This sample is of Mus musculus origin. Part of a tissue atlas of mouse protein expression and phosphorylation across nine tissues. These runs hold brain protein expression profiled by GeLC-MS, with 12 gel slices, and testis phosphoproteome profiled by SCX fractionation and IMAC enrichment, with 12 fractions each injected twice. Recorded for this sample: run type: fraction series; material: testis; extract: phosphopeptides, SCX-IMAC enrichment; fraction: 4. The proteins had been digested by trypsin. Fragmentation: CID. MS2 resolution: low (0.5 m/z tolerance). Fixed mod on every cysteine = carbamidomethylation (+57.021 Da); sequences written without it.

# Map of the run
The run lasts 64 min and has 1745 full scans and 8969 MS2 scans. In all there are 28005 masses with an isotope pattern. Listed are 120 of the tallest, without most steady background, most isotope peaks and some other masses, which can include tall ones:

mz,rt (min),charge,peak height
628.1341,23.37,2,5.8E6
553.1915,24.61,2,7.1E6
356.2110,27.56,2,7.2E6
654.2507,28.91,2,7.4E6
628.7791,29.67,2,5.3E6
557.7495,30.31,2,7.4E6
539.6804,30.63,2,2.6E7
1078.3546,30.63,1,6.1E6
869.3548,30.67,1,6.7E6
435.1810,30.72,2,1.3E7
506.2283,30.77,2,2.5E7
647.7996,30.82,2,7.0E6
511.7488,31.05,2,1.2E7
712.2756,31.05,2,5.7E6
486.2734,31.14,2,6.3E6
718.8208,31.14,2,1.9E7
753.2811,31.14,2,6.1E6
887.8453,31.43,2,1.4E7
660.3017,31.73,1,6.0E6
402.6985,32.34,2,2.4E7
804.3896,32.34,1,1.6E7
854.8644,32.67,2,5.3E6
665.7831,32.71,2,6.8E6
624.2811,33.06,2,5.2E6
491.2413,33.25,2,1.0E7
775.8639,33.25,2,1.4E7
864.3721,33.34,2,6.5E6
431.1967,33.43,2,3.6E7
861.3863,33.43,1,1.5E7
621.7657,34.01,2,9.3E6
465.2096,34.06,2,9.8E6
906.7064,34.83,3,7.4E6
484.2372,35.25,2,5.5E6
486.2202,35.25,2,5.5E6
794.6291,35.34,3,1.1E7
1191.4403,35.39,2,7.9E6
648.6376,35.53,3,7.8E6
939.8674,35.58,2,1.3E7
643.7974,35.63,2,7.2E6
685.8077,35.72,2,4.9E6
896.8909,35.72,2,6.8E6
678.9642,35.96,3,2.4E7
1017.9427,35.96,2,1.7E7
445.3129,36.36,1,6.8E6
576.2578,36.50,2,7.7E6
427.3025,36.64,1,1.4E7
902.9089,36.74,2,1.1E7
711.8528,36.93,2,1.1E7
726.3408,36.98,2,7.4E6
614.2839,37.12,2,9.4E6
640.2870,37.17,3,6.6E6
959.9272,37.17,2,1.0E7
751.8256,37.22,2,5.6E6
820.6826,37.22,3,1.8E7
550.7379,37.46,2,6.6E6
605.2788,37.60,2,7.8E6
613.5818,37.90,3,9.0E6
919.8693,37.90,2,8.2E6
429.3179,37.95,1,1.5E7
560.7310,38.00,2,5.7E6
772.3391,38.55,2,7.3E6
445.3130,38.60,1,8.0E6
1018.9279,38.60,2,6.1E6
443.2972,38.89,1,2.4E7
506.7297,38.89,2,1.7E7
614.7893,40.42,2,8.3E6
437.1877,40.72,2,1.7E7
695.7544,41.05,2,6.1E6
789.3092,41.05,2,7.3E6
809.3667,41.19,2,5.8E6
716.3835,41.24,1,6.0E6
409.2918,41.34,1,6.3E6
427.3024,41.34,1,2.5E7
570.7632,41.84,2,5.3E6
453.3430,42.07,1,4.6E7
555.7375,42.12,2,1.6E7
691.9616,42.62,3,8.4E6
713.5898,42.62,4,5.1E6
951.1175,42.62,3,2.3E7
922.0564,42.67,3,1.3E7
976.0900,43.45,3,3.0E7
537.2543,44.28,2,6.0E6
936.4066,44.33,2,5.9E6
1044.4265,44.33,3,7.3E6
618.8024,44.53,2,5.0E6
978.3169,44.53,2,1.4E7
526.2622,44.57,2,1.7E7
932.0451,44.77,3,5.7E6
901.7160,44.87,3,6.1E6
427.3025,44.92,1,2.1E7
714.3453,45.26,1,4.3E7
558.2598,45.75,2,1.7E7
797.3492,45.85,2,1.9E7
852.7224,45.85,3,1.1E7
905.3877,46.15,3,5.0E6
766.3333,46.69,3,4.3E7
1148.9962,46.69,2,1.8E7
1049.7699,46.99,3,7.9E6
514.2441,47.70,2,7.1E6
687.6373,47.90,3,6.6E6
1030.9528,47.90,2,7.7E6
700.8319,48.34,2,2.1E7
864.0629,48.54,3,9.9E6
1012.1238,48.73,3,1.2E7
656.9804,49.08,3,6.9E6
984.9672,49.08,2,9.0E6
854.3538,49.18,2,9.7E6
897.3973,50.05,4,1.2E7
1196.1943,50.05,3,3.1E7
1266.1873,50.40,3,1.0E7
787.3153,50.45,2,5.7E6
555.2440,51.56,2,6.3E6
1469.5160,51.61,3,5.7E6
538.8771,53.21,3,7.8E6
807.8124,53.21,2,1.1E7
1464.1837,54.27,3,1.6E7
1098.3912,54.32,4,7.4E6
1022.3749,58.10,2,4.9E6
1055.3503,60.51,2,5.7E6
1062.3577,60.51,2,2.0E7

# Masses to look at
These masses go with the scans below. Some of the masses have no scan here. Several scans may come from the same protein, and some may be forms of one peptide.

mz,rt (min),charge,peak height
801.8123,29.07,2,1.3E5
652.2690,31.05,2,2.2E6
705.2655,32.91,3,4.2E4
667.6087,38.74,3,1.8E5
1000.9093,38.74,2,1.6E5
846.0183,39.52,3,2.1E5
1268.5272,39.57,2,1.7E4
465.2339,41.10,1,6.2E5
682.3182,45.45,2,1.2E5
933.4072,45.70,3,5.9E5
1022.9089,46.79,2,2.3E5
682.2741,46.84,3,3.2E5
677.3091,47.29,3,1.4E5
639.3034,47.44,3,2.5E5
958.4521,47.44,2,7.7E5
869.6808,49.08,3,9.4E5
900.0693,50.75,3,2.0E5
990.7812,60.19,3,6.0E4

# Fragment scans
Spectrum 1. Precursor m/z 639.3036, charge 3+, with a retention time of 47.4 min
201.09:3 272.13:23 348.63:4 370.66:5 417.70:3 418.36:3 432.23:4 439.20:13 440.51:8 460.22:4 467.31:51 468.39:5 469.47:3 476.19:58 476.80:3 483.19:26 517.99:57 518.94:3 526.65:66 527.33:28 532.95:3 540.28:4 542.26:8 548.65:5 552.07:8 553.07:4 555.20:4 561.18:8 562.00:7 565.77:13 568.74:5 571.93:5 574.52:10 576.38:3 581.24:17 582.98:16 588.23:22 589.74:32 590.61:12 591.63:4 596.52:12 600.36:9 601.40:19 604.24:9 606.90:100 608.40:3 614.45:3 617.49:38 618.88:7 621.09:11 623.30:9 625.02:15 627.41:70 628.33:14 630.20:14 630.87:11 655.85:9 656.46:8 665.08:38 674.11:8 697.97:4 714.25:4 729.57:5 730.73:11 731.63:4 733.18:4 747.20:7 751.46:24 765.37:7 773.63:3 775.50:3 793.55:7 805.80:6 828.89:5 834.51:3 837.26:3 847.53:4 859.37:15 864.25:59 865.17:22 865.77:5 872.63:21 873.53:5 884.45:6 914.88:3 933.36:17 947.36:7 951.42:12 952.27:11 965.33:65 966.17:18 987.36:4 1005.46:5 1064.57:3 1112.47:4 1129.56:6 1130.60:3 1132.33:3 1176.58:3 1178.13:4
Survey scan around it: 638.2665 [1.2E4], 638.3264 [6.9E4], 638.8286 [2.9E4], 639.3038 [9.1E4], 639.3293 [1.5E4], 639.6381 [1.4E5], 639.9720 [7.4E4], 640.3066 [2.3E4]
Sequence: GPASQFYITPNTSLS[+79.9663]PR
Confidence: high
Protein: YLP motif-containing protein 1 (Ylpm1, D3YWX2)
Ion assignments: 272.13 y2, 439.20 y3, 467.31 y8-H2O^2, 476.19 y8^2, 483.19 b9^2, 526.65 y9^2, 552.07 y4, 553.07 y4+i, 588.23 b6, 606.90 parent-H3PO4^3, 655.85 y11-H2O^2, 665.08 y11^2, 751.46 b7, 864.25 b8, 865.17 b8+i, 951.42 y8, 965.33 b9, 966.17 b9+i, 1176.58 b11

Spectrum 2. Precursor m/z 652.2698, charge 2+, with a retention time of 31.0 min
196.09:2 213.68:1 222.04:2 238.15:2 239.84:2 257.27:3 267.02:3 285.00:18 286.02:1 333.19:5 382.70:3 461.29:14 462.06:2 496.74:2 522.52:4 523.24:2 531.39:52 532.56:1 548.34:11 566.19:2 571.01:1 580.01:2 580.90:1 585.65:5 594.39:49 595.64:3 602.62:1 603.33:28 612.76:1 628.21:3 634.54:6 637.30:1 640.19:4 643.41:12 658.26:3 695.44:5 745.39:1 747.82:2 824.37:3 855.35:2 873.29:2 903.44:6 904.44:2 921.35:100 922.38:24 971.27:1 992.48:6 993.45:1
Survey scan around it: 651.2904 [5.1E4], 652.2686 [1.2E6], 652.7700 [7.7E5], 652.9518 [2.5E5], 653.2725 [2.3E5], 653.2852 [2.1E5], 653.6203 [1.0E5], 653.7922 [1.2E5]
Sequence: GSS[+79.9663]APEFSQGTR
Confidence: high
Not ruled out: GS[+79.9663]SAPEFSQGTR - very low
Too few site-determining ions to place the modification firmly.
Protein: EF-hand calcium-binding domain-containing protein 6 (Efcab6, Q6P1E8)
Ion assignments (best match): 285.00 b4-H3PO4, 333.19 y3, 461.29 y4, 496.74 y9^2, 531.39 y10-H3PO4^2, 548.34 y5, 603.33 parent-H3PO4^2, 643.41 parent-H2O^2, 658.26 b7-H3PO4, 695.44 y6, 745.39 b8-H3PO4, 824.37 y7, 873.29 b9-H3PO4, 903.44 y8-H2O, 921.35 y8, 922.38 y8+i, 992.48 y9, 993.45 y9+i

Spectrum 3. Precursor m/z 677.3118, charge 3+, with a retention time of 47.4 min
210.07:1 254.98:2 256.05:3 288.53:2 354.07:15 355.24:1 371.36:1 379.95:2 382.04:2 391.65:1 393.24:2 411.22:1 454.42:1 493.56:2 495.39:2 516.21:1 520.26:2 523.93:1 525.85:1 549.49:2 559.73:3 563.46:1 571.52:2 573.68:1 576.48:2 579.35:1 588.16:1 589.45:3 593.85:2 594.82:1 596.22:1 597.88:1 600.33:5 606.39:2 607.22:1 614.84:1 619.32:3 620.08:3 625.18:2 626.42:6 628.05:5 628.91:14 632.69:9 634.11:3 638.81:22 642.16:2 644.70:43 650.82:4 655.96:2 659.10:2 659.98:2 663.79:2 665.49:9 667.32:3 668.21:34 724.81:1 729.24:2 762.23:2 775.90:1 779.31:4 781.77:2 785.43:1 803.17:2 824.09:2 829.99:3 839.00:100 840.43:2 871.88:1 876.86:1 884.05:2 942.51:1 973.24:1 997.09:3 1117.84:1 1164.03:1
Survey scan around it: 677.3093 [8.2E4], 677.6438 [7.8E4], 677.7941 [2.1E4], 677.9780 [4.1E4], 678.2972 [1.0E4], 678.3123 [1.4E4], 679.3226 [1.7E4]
Sequence: S[+79.9663]GEPSKLPDSS[+79.9663]PVLSELK
Confidence: low
Not ruled out: S[+79.9663]GEPSKLPDS[+79.9663]SPVLSELK - very low
Too few site-determining ions to place the modification firmly.
Protein: Serine/threonine-protein kinase Nek2 (Nek2, O35942), if the peptide is right
Ion assignments (best match): 256.05 b3-H3PO4, 354.07 b3, 355.24 b3+i, 393.24 y7^2, 559.73 y15^3, 589.45 y5, 626.42 y11^2, 634.11 y12-H3PO4^2, 644.70 parent-H3PO4^3, 779.31 b7, 829.99 y15-H2O^2, 839.00 y15^2

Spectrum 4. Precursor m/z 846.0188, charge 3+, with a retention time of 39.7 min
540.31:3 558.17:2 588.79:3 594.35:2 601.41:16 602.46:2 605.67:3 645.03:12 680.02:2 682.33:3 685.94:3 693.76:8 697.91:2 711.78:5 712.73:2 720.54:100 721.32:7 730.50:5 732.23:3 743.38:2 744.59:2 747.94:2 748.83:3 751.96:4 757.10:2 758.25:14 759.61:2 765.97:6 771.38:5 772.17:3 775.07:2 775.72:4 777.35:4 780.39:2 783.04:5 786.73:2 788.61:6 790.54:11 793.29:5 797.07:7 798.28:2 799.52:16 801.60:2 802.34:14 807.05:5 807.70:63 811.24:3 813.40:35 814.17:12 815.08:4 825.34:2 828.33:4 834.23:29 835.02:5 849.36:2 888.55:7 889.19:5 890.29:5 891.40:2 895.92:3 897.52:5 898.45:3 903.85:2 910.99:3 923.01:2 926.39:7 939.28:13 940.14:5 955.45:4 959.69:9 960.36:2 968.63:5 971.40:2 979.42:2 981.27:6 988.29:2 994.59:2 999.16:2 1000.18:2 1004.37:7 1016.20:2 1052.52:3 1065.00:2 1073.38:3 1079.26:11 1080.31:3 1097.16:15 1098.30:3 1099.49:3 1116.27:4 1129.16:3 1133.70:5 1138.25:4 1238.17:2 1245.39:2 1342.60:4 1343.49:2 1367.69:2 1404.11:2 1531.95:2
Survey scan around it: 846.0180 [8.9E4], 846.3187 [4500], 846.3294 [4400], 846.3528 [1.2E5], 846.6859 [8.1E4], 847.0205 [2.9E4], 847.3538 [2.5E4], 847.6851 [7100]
Sequence: S[+79.9663]HPCT[+79.9663]PVGTPPLQNCEPIESR
Confidence: very high
Protein: EF-hand calcium-binding domain-containing protein 6 (Efcab6, Q6P1E8)
Ion assignments: 601.41 y5, 602.46 y5+i, 645.03 b5-H3PO4, 693.76 b12-H2O^2, 720.54 y12^2, 758.25 b13-NH3^2 or b13-H2O^2, 775.07 b14-H3PO4^2, 790.54 y20^3 or y14-H2O^2, 799.52 y14^2, 813.40 parent-H3PO4^3, 890.29 y7, 891.40 y7+i, 897.52 y16^2, 939.28 b7, 940.14 b7+i, 959.69 b16-H2O^2 or b16-NH3^2, 1004.37 y8, 1073.38 b18^2, 1079.26 b9-H2O, 1080.31 b9-H2O+i, 1097.16 b9, 1098.30 b9+i, 1342.60 y11, 1343.49 y11+i

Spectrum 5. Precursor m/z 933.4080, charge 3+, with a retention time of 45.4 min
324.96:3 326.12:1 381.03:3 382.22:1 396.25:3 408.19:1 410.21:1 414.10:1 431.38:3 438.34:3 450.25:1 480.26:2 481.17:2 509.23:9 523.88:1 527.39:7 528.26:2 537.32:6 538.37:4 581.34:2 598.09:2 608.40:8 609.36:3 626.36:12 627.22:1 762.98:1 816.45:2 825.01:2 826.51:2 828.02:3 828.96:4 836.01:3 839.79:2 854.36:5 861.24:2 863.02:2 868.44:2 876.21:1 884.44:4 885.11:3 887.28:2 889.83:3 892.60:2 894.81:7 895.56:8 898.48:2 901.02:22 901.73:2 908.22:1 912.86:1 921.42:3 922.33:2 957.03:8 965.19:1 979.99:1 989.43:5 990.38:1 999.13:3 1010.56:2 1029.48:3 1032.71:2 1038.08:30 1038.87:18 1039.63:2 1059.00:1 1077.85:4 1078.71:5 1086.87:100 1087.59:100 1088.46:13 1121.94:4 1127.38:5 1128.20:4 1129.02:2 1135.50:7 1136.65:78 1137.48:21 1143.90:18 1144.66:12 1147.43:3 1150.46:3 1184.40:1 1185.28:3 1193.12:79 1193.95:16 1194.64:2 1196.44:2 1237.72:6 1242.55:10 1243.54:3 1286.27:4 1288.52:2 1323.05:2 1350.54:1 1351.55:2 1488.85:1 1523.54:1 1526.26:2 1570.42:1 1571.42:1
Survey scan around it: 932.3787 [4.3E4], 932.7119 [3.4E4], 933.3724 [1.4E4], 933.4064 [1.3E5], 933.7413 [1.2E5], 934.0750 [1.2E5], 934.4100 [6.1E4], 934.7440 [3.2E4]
Sequence: VGASVLVPYGAES[+79.9663]S[+79.9663]EESDEESKGLAK
Confidence: very low
Not ruled out: VGASVLVPYGAES[+79.9663]SEES[+79.9663]DEESKGLAK - very low; VGASVLVPYGAESS[+79.9663]EES[+79.9663]DEESKGLAK - very low; VGASVLVPYGAES[+79.9663]SEESDEES[+79.9663]KGLAK - very low
Too few site-determining ions to place the modification firmly.
Protein: Ubiquitin carboxyl-terminal hydrolase 42 (Usp42, B2RQC2)
Ion assignments (best match): 396.25 b5-H2O, 431.38 y8^2, 509.23 b6-H2O, 527.39 b6, 528.26 b6+i, 608.40 b7-H2O, 609.36 b7-H2O+i, 626.36 b7, 627.22 b7+i, 863.02 b17-H3PO4^2, 901.02 parent-H3PO4^3, 957.03 y17^2, 989.43 y18-H3PO4^2, 1029.48 y18-H2O^2, 1038.08 y19-H3PO4^2 or y18^2, 1086.87 y19^2, 1136.65 y20^2, 1143.90 b12 or y21-H3PO4^2, 1193.12 y21^2, 1286.27 y23^2

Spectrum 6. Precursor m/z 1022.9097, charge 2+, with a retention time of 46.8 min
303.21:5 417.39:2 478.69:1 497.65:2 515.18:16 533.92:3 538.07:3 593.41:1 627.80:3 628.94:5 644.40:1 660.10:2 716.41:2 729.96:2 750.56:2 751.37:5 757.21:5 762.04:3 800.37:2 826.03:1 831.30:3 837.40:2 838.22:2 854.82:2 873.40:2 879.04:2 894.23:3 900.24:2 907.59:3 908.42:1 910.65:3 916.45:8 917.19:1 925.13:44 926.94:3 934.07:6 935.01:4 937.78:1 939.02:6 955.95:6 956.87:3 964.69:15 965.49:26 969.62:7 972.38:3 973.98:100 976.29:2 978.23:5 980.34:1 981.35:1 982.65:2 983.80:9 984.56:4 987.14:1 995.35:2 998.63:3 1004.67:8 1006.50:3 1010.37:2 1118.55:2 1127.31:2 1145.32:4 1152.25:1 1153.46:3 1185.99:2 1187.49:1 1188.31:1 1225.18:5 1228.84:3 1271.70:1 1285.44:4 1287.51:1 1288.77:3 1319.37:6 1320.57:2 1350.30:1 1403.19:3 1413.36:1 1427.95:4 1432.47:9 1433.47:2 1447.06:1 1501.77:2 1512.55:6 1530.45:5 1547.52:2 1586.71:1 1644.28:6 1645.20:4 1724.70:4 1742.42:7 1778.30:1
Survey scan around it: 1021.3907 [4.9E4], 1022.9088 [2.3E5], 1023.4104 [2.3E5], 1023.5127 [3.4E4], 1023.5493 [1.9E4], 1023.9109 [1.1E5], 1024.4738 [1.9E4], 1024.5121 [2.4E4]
Sequence: NSLMS[+79.9663]LS[+79.9663]EEHLEPDQR
Confidence: very high
Protein: A-kinase anchor protein 13 (Akap13, E9Q394)
Ion assignments: 303.21 y2, 515.18 y4, 751.37 y12-H3PO4^2, 757.21 y6, 800.37 y12^2, 894.23 y7, 965.49 y15^2, 973.98 parent-H3PO4^2, 1319.37 y10, 1320.57 y10+i, 1432.47 y11 or b12-H3PO4, 1512.55 b12-H2O, 1530.45 b12, 1742.42 b14

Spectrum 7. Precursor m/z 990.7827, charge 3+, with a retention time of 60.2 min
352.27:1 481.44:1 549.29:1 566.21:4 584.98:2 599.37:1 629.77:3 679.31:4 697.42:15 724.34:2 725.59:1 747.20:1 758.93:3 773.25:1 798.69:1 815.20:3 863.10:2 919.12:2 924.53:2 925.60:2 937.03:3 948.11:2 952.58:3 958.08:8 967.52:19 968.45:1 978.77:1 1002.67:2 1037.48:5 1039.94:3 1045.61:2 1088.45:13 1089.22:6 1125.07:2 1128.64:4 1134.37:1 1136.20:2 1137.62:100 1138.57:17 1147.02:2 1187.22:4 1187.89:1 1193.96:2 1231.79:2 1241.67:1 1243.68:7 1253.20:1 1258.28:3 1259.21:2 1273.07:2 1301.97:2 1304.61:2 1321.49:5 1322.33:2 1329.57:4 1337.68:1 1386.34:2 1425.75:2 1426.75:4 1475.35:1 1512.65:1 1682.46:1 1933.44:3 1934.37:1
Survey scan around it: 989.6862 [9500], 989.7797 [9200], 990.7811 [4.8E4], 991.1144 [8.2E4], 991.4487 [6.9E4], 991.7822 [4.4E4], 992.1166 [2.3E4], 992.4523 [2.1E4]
Sequence: GAALGDLVPSRPPS[+79.9663]FS[+79.9663]PCPAEDLFPGR
Confidence: high
Protein: Leucine-rich repeat and calponin homology domain-containing protein 4 (Lrch4, Q921G6)
Ion assignments: 629.77 y11^2, 679.31 b8-H2O, 697.42 b8 or y17^3, 724.34 b15-H3PO4^2, 815.20 y7-H2O, 924.53 y24^3, 967.52 y16^2, 1037.48 b11, 1039.94 y18-H3PO4^2, 1045.61 y17^2, 1088.45 y19-H3PO4^2, 1125.07 b21-H2O^2, 1137.62 y19^2, 1187.22 y20^2, 1243.68 y21^2, 1258.28 y11, 1259.21 y11+i, 1273.07 b24-H3PO4^2, 1329.57 y23^2, 1386.34 y24^2, 1933.44 y16, 1934.37 y16+i

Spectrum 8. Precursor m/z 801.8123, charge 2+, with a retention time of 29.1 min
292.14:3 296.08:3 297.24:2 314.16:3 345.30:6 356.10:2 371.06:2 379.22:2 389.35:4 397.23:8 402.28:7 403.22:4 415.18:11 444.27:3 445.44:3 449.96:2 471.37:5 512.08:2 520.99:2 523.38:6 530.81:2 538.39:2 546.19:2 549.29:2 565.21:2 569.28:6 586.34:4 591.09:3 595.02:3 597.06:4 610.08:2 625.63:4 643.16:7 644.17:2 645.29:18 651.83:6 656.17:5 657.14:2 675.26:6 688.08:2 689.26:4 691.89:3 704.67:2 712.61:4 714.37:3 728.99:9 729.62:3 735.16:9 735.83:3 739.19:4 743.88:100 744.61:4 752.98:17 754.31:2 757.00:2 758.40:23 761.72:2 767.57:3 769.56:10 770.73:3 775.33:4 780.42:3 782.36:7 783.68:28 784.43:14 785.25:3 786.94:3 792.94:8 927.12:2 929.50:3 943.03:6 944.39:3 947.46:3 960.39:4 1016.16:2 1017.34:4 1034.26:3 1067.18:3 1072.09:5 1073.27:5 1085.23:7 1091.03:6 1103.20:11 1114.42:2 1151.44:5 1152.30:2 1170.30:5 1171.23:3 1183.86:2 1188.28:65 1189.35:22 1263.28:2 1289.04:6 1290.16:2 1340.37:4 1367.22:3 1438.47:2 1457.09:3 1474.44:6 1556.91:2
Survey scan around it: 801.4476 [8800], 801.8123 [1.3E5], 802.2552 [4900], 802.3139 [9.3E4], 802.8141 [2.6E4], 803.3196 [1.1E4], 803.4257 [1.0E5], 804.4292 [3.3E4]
Sequence: SPETPMCGSSS[+79.9663]PSAK
Confidence: high
Protein: Cell division cycle-associated protein 2 (Cdca2, Q14B71)
Ion assignments: 296.08 b3-H2O, 314.16 b3, 397.23 b4-H2O, 402.28 y4, 415.18 b4, 471.37 y5-H3PO4, 512.08 b5, 569.28 y5, 643.16 b6, 644.17 b6+i, 645.29 y7-H3PO4 or y12^2, 656.17 y6, 657.14 y6+i, 752.98 parent-H3PO4^2, 758.40 y14^2, 792.94 parent-H2O^2, 947.46 b9, 960.39 y9, 1034.26 b10, 1073.27 y10-H2O, 1103.20 b11-H3PO4, 1170.30 y11-H2O, 1171.23 y11-H2O+i, 1188.28 y11, 1189.35 y11+i, 1438.47 b14-H2O

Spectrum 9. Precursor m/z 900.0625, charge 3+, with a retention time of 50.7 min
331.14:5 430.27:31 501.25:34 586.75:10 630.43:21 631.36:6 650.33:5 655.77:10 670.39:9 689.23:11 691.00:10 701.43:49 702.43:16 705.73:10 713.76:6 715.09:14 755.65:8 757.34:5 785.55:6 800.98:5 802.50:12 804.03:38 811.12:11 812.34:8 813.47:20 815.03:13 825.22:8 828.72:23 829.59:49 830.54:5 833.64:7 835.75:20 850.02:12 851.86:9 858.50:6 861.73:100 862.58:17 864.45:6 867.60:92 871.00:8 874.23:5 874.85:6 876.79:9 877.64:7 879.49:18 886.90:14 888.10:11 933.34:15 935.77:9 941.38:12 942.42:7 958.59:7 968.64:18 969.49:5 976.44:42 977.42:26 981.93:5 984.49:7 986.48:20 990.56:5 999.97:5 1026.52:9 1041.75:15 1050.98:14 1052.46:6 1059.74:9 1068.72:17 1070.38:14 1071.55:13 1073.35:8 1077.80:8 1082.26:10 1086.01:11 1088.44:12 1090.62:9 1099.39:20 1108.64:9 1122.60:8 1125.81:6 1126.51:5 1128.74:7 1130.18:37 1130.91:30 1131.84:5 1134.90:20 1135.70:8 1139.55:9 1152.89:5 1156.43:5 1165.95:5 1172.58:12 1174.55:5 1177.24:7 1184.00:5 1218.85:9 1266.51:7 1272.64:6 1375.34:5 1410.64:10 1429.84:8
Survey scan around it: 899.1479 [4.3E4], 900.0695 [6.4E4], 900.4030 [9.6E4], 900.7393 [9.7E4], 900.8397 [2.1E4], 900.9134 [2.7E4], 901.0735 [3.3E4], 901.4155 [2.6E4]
Sequence: S[+79.9663]NSAPLIHGLSDSS[+79.9663]PVFQAEAPSAR
Confidence: low
Not ruled out: SNS[+79.9663]APLIHGLSDSS[+79.9663]PVFQAEAPSAR - very low
Too few site-determining ions to place the modification firmly.
Protein: P2R1A-PPP2R2A-interacting phosphatase regulator 1 (Pabir1, Q9DB52)
Ion assignments (best match): 430.27 y4, 501.25 y5, 630.43 y6, 650.33 b6, 670.39 y12^2, 701.43 y7, 702.43 y7+i, 715.09 b14-H3PO4^2, 802.50 b8-H3PO4, 815.03 y15^2, 829.59 y8, 830.54 y8+i, 861.73 b16^2, 867.60 parent-H3PO4^3, 935.77 b17^2, 958.59 y9-H2O, 968.64 y18^2, 976.44 y9, 977.42 y9+i, 1052.46 b10-H2O, 1059.74 b11-H3PO4, 1070.38 b10, 1086.01 b21-H3PO4^2, 1090.62 b20-H2O^2, 1099.39 b20^2, 1130.18 y21^2, 1134.90 b22-H3PO4^2 or b21^2, 1139.55 b11-H2O, 1165.95 y22^2, 1172.58 y11, 1272.64 b12

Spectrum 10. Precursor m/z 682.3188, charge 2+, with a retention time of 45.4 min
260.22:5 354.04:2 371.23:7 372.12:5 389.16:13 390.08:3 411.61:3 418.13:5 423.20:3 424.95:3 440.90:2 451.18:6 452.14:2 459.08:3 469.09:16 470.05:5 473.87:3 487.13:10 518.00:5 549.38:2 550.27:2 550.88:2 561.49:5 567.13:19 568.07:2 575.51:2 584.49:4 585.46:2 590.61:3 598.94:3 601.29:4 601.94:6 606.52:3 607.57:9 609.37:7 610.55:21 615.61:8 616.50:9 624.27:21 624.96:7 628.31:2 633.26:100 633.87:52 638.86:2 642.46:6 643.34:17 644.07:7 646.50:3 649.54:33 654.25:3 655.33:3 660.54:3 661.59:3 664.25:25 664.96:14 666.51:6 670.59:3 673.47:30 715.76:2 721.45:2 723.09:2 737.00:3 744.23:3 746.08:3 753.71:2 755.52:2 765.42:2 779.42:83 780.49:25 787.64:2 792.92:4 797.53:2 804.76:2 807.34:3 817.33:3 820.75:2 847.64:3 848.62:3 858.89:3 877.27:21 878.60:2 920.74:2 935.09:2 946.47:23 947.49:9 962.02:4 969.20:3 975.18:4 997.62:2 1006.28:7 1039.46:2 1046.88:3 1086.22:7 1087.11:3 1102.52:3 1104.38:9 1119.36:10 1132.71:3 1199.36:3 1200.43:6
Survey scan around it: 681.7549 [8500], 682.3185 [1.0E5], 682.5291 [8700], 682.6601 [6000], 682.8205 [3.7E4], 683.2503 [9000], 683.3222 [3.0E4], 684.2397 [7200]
Sequence: GSSWS[+79.9663]PPPVEIK
Confidence: very high
Protein: Protein ELYS (Ahctf1, Q8CJF7)
Ion assignments: 260.22 y2, 371.23 y3-H2O, 389.16 y3, 418.13 b4, 487.13 b5-H3PO4, 567.13 b5-H2O, 568.07 b5-H2O+i, 610.55 y10^2, 633.26 parent-H3PO4^2, 664.25 b6-H2O, 673.47 parent-H2O^2, 779.42 y7, 780.49 y7+i, 877.27 b9-H3PO4, 946.47 y8, 947.49 y8+i, 1104.38 b10

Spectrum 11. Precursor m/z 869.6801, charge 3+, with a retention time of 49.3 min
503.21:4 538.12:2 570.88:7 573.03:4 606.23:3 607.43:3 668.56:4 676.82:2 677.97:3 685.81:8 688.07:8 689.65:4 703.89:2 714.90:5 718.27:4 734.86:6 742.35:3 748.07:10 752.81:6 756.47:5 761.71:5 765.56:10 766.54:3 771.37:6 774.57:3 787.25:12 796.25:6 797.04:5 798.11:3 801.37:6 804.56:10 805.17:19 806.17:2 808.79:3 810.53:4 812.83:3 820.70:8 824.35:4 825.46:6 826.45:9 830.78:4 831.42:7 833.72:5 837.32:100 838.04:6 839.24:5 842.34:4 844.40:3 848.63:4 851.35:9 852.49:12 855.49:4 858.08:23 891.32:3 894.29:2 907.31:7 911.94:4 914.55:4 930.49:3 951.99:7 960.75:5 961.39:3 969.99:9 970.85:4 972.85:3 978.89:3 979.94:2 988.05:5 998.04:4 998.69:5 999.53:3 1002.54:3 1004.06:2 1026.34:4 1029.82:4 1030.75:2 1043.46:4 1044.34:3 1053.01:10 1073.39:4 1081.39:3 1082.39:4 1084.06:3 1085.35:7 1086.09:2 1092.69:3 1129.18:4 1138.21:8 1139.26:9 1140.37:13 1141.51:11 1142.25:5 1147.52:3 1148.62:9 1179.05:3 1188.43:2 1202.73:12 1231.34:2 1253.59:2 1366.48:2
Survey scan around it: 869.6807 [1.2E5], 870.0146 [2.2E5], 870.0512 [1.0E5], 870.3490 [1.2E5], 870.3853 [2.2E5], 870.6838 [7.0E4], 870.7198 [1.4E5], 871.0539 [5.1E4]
Sequence: HGS[+79.9663]GADS[+79.9663]DYENTQSGDPLLGLEGK
Confidence: very low
Not ruled out: HGSGADS[+79.9663]DY[+79.9663]ENTQSGDPLLGLEGK - very low; HGSGADS[+79.9663]DYENT[+79.9663]QSGDPLLGLEGK - very low; HGS[+79.9663]GADSDY[+79.9663]ENTQSGDPLLGLEGK - very low
Too few site-determining ions to place the modification firmly.
Protein: ARF GTPase-activating protein GIT1 (Git1, Q68FF6), if the peptide is right
Ion assignments (best match): 503.21 y5, 756.47 b14-H3PO4^2, 805.17 b14^2, 826.45 y8, 837.32 parent-H3PO4^3, 842.34 b16-H3PO4^2, 998.69 y10, 999.53 y10+i, 1004.06 b19-H3PO4^2, 1053.01 b19^2, 1202.73 b22^2

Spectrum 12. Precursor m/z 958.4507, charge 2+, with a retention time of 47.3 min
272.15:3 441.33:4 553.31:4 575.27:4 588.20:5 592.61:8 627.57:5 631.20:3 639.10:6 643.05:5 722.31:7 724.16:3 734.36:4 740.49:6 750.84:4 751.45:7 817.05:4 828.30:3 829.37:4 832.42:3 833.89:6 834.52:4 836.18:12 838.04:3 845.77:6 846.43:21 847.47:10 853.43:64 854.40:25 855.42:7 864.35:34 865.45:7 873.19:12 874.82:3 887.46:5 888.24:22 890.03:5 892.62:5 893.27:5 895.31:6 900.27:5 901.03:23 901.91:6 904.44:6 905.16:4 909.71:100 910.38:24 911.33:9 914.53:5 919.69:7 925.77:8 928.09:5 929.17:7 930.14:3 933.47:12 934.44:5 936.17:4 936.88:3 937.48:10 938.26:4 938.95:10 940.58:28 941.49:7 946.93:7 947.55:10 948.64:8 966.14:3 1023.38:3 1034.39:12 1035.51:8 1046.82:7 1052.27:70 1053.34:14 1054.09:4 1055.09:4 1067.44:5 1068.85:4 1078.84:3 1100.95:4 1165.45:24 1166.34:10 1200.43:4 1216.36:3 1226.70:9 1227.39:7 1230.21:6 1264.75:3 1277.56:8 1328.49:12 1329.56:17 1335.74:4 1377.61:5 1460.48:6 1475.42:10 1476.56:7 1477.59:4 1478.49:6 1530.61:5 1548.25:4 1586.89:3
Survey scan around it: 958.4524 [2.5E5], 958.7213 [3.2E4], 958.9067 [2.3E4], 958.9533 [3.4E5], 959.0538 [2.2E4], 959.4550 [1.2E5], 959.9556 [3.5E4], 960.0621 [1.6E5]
The same neutral mass as scan 1, in a different charge state and at about the same time. Recurring here: scan 1's b6, b8 and y2.
Sequence: GPASQFYITPNTSLS[+79.9663]PR
Confidence: high
Protein: YLP motif-containing protein 1 (Ylpm1, D3YWX2)
Ion assignments: 272.15 y2, 588.20 b6, 639.10 y5, 722.31 y6-H2O, 836.18 y7-H2O or a8, 853.43 y8-H3PO4, 864.35 b8, 865.45 b8+i, 909.71 parent-H3PO4^2, 947.55 b9-H2O, 1034.39 y9-H2O or a10, 1052.27 y9, 1053.34 y9+i, 1067.44 y10-H3PO4, 1165.45 y10, 1166.34 y10+i, 1277.56 b12, 1328.49 y11, 1377.61 y12-H3PO4, 1475.42 y12, 1476.56 y12+i

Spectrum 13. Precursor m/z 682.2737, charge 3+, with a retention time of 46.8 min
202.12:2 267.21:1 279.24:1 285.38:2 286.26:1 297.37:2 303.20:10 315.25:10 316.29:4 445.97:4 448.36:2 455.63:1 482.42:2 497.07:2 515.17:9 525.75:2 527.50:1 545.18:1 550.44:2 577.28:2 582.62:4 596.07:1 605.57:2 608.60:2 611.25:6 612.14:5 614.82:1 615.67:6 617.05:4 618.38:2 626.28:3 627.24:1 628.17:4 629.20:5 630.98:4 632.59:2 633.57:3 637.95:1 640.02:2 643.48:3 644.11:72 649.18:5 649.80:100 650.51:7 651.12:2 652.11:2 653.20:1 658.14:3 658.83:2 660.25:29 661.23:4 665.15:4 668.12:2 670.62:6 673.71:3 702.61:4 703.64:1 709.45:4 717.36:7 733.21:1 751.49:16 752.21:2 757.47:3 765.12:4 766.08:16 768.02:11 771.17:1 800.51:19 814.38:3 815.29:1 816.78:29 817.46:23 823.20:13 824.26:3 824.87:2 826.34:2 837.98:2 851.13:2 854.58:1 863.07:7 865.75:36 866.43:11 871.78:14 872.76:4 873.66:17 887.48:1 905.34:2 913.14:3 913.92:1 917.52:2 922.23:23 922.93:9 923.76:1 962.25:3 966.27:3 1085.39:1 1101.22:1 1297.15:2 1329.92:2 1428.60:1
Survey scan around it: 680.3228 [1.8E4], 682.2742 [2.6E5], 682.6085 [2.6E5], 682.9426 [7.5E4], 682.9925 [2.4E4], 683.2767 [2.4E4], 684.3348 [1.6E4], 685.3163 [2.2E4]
Sequence: NSLMS[+79.9663]LS[+79.9663]EEHLEPDQR
Confidence: very high
Protein: A-kinase anchor protein 13 (Akap13, E9Q394)
Ion assignments: 303.20 y2, 315.25 b3, 515.17 y4 or b5-H3PO4, 611.25 y10-H3PO4^2, 626.28 y5-H2O, 627.24 y5-H2O+i, 628.17 b6-H3PO4, 644.11 y5, 649.80 parent-H3PO4^3, 660.25 y10^2, 751.49 y12-H3PO4^2, 766.08 b12^2, 800.51 y12^2, 814.38 b13^2, 816.78 y13-H3PO4^2, 823.20 b14-H3PO4^2, 865.75 y13^2, 871.78 b14^2, 873.66 y14-H3PO4^2, 922.23 y14^2

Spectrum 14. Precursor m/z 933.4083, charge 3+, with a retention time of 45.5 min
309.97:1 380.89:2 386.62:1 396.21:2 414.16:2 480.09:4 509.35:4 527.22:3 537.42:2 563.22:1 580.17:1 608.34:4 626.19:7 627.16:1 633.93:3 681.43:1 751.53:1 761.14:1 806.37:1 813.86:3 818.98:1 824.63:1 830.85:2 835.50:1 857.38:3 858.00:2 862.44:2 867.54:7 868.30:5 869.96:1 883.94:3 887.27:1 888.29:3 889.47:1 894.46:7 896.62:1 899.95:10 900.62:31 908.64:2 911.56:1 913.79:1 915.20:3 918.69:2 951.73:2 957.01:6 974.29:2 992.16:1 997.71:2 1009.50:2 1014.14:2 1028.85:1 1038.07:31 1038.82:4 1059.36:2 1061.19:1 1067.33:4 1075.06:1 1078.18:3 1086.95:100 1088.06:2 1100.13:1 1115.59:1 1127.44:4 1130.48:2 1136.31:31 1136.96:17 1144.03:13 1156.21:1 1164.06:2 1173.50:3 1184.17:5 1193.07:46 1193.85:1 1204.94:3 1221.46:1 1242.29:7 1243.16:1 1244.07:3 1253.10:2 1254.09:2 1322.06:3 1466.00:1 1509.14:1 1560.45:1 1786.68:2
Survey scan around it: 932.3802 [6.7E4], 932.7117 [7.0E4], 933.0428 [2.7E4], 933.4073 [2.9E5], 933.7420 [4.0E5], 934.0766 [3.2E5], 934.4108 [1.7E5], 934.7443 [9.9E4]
Sequence: VGASVLVPYGAESSEES[+79.9663]DEES[+79.9663]KGLAK
Confidence: very low
Not ruled out: VGASVLVPYGAES[+79.9663]SEESDEES[+79.9663]KGLAK - very low; VGASVLVPYGAESS[+79.9663]EESDEES[+79.9663]KGLAK - very low; VGASVLVPY[+79.9663]GAES[+79.9663]SEESDEESKGLAK - very low
Too few site-determining ions to place the modification firmly.
Protein: Ubiquitin carboxyl-terminal hydrolase 42 (Usp42, B2RQC2), if the peptide is right
Ion assignments (best match): 396.21 b5-H2O, 480.09 y9-H3PO4^2, 509.35 b6-H2O, 527.22 b6, 608.34 b7-H2O, 626.19 b7, 627.16 b7+i, 883.94 y15-H2O^2, 957.01 y17^2, 1038.07 y19-H3PO4^2 or y18^2, 1086.95 y19^2, 1127.44 y20-H2O^2, 1136.31 y20^2, 1144.03 y21-H3PO4^2, 1184.17 y21-H2O^2, 1193.07 y21^2, 1242.29 b24-H3PO4^2, 1322.06 y24^2

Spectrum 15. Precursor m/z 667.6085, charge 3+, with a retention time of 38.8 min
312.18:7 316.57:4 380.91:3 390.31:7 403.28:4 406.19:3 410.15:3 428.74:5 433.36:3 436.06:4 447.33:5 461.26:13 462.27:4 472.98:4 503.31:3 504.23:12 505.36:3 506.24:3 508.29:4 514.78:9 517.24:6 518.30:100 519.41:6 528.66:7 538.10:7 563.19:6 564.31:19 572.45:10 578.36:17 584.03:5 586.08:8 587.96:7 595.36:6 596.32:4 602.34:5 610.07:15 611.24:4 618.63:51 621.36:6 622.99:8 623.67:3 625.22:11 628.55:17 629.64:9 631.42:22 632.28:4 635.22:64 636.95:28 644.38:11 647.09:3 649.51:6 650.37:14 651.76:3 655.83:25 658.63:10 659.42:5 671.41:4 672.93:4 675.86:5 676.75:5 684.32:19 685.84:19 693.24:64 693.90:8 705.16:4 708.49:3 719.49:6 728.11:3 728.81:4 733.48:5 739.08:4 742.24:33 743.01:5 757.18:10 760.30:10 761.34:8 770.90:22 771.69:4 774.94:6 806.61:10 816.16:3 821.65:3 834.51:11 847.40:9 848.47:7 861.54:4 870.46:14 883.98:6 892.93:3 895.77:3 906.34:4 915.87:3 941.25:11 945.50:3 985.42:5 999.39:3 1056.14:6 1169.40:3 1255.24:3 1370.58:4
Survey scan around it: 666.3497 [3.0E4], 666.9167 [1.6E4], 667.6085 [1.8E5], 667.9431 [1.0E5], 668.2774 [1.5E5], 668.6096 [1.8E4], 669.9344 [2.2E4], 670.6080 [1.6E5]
Sequence: GLS[+79.9663]DHAS[+79.9663]LDGQELGAQSR
Confidence: very high
Protein: SH3 domain-binding protein 5-like (Sh3bp5l, Q99LH9)
Ion assignments: 390.31 y3, 461.26 y4, 462.27 y4+i, 508.29 b10-H3PO4^2, 518.30 y5, 519.41 y5+i, 563.19 b6-H3PO4, 572.45 b11-H3PO4^2, 578.36 y11-H2O^2 or y16-H3PO4^3, 631.42 y6, 632.28 y6+i, 635.22 parent-H3PO4^3, 636.95 b12-H3PO4^2, 685.84 b12^2, 693.24 b13-H3PO4^2, 742.24 b13^2, 760.30 y7, 770.90 b14^2, 774.94 y14^2, 806.61 b15^2, 821.65 b16-H3PO4^2, 870.46 b16^2 or y8-H2O, 915.87 y16^2, 941.25 b8, 945.50 y9, 1370.58 b12

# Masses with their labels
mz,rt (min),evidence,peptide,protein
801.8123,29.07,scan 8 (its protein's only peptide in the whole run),SPETPMCGSSS[+79.9663]PSAK,Cdca2 (rests on one peptide)
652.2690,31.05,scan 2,GSS[+79.9663]APEFSQGTR (site uncertain),Efcab6
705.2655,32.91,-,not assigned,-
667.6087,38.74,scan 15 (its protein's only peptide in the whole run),GLS[+79.9663]DHAS[+79.9663]LDGQELGAQSR,Sh3bp5l (rests on one peptide)
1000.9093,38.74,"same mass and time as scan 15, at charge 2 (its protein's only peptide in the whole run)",GLS[+79.9663]DHAS[+79.9663]LDGQELGAQSR,Sh3bp5l (rests on one peptide)
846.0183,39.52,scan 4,S[+79.9663]HPCT[+79.9663]PVGTPPLQNCEPIESR,Efcab6
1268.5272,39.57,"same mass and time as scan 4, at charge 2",S[+79.9663]HPCT[+79.9663]PVGTPPLQNCEPIESR,Efcab6
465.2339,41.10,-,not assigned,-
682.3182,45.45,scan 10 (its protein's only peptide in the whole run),GSSWS[+79.9663]PPPVEIK,Ahctf1 (rests on one peptide)
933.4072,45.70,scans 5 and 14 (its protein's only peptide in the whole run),VGASVLVPYGAESSEES[+79.9663]DEES[+79.9663]KGLAK (only a guess),"Usp42, if the peptide is right (rests on one peptide)"
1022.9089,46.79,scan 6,NSLMS[+79.9663]LS[+79.9663]EEHLEPDQR,Akap13
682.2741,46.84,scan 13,NSLMS[+79.9663]LS[+79.9663]EEHLEPDQR,Akap13
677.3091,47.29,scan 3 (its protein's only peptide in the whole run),S[+79.9663]GEPSKLPDSS[+79.9663]PVLSELK (only a guess),"Nek2, if the peptide is right (rests on one peptide)"
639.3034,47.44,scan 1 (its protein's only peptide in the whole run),GPASQFYITPNTSLS[+79.9663]PR,Ylpm1 (rests on one peptide)
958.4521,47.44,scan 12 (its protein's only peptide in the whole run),GPASQFYITPNTSLS[+79.9663]PR,Ylpm1 (rests on one peptide)
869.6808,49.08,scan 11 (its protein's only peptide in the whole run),HGS[+79.9663]GADS[+79.9663]DYENTQSGDPLLGLEGK (only a guess),"Git1, if the peptide is right (rests on one peptide)"
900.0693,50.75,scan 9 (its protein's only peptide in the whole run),S[+79.9663]NSAPLIHGLSDSS[+79.9663]PVFQAEAPSAR (site uncertain),Pabir1 (rests on one peptide)
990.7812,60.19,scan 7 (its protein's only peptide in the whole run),GAALGDLVPSRPPS[+79.9663]FS[+79.9663]PCPAEDLFPGR,Lrch4 (rests on one peptide)

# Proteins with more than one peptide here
- Scans 2 and 4: 2 peptides of EF-hand calcium-binding domain-containing protein 6 (Efcab6, Q6P1E8). These scans cover residues 1282-1293 and 1311-1331 of its 1516 residues.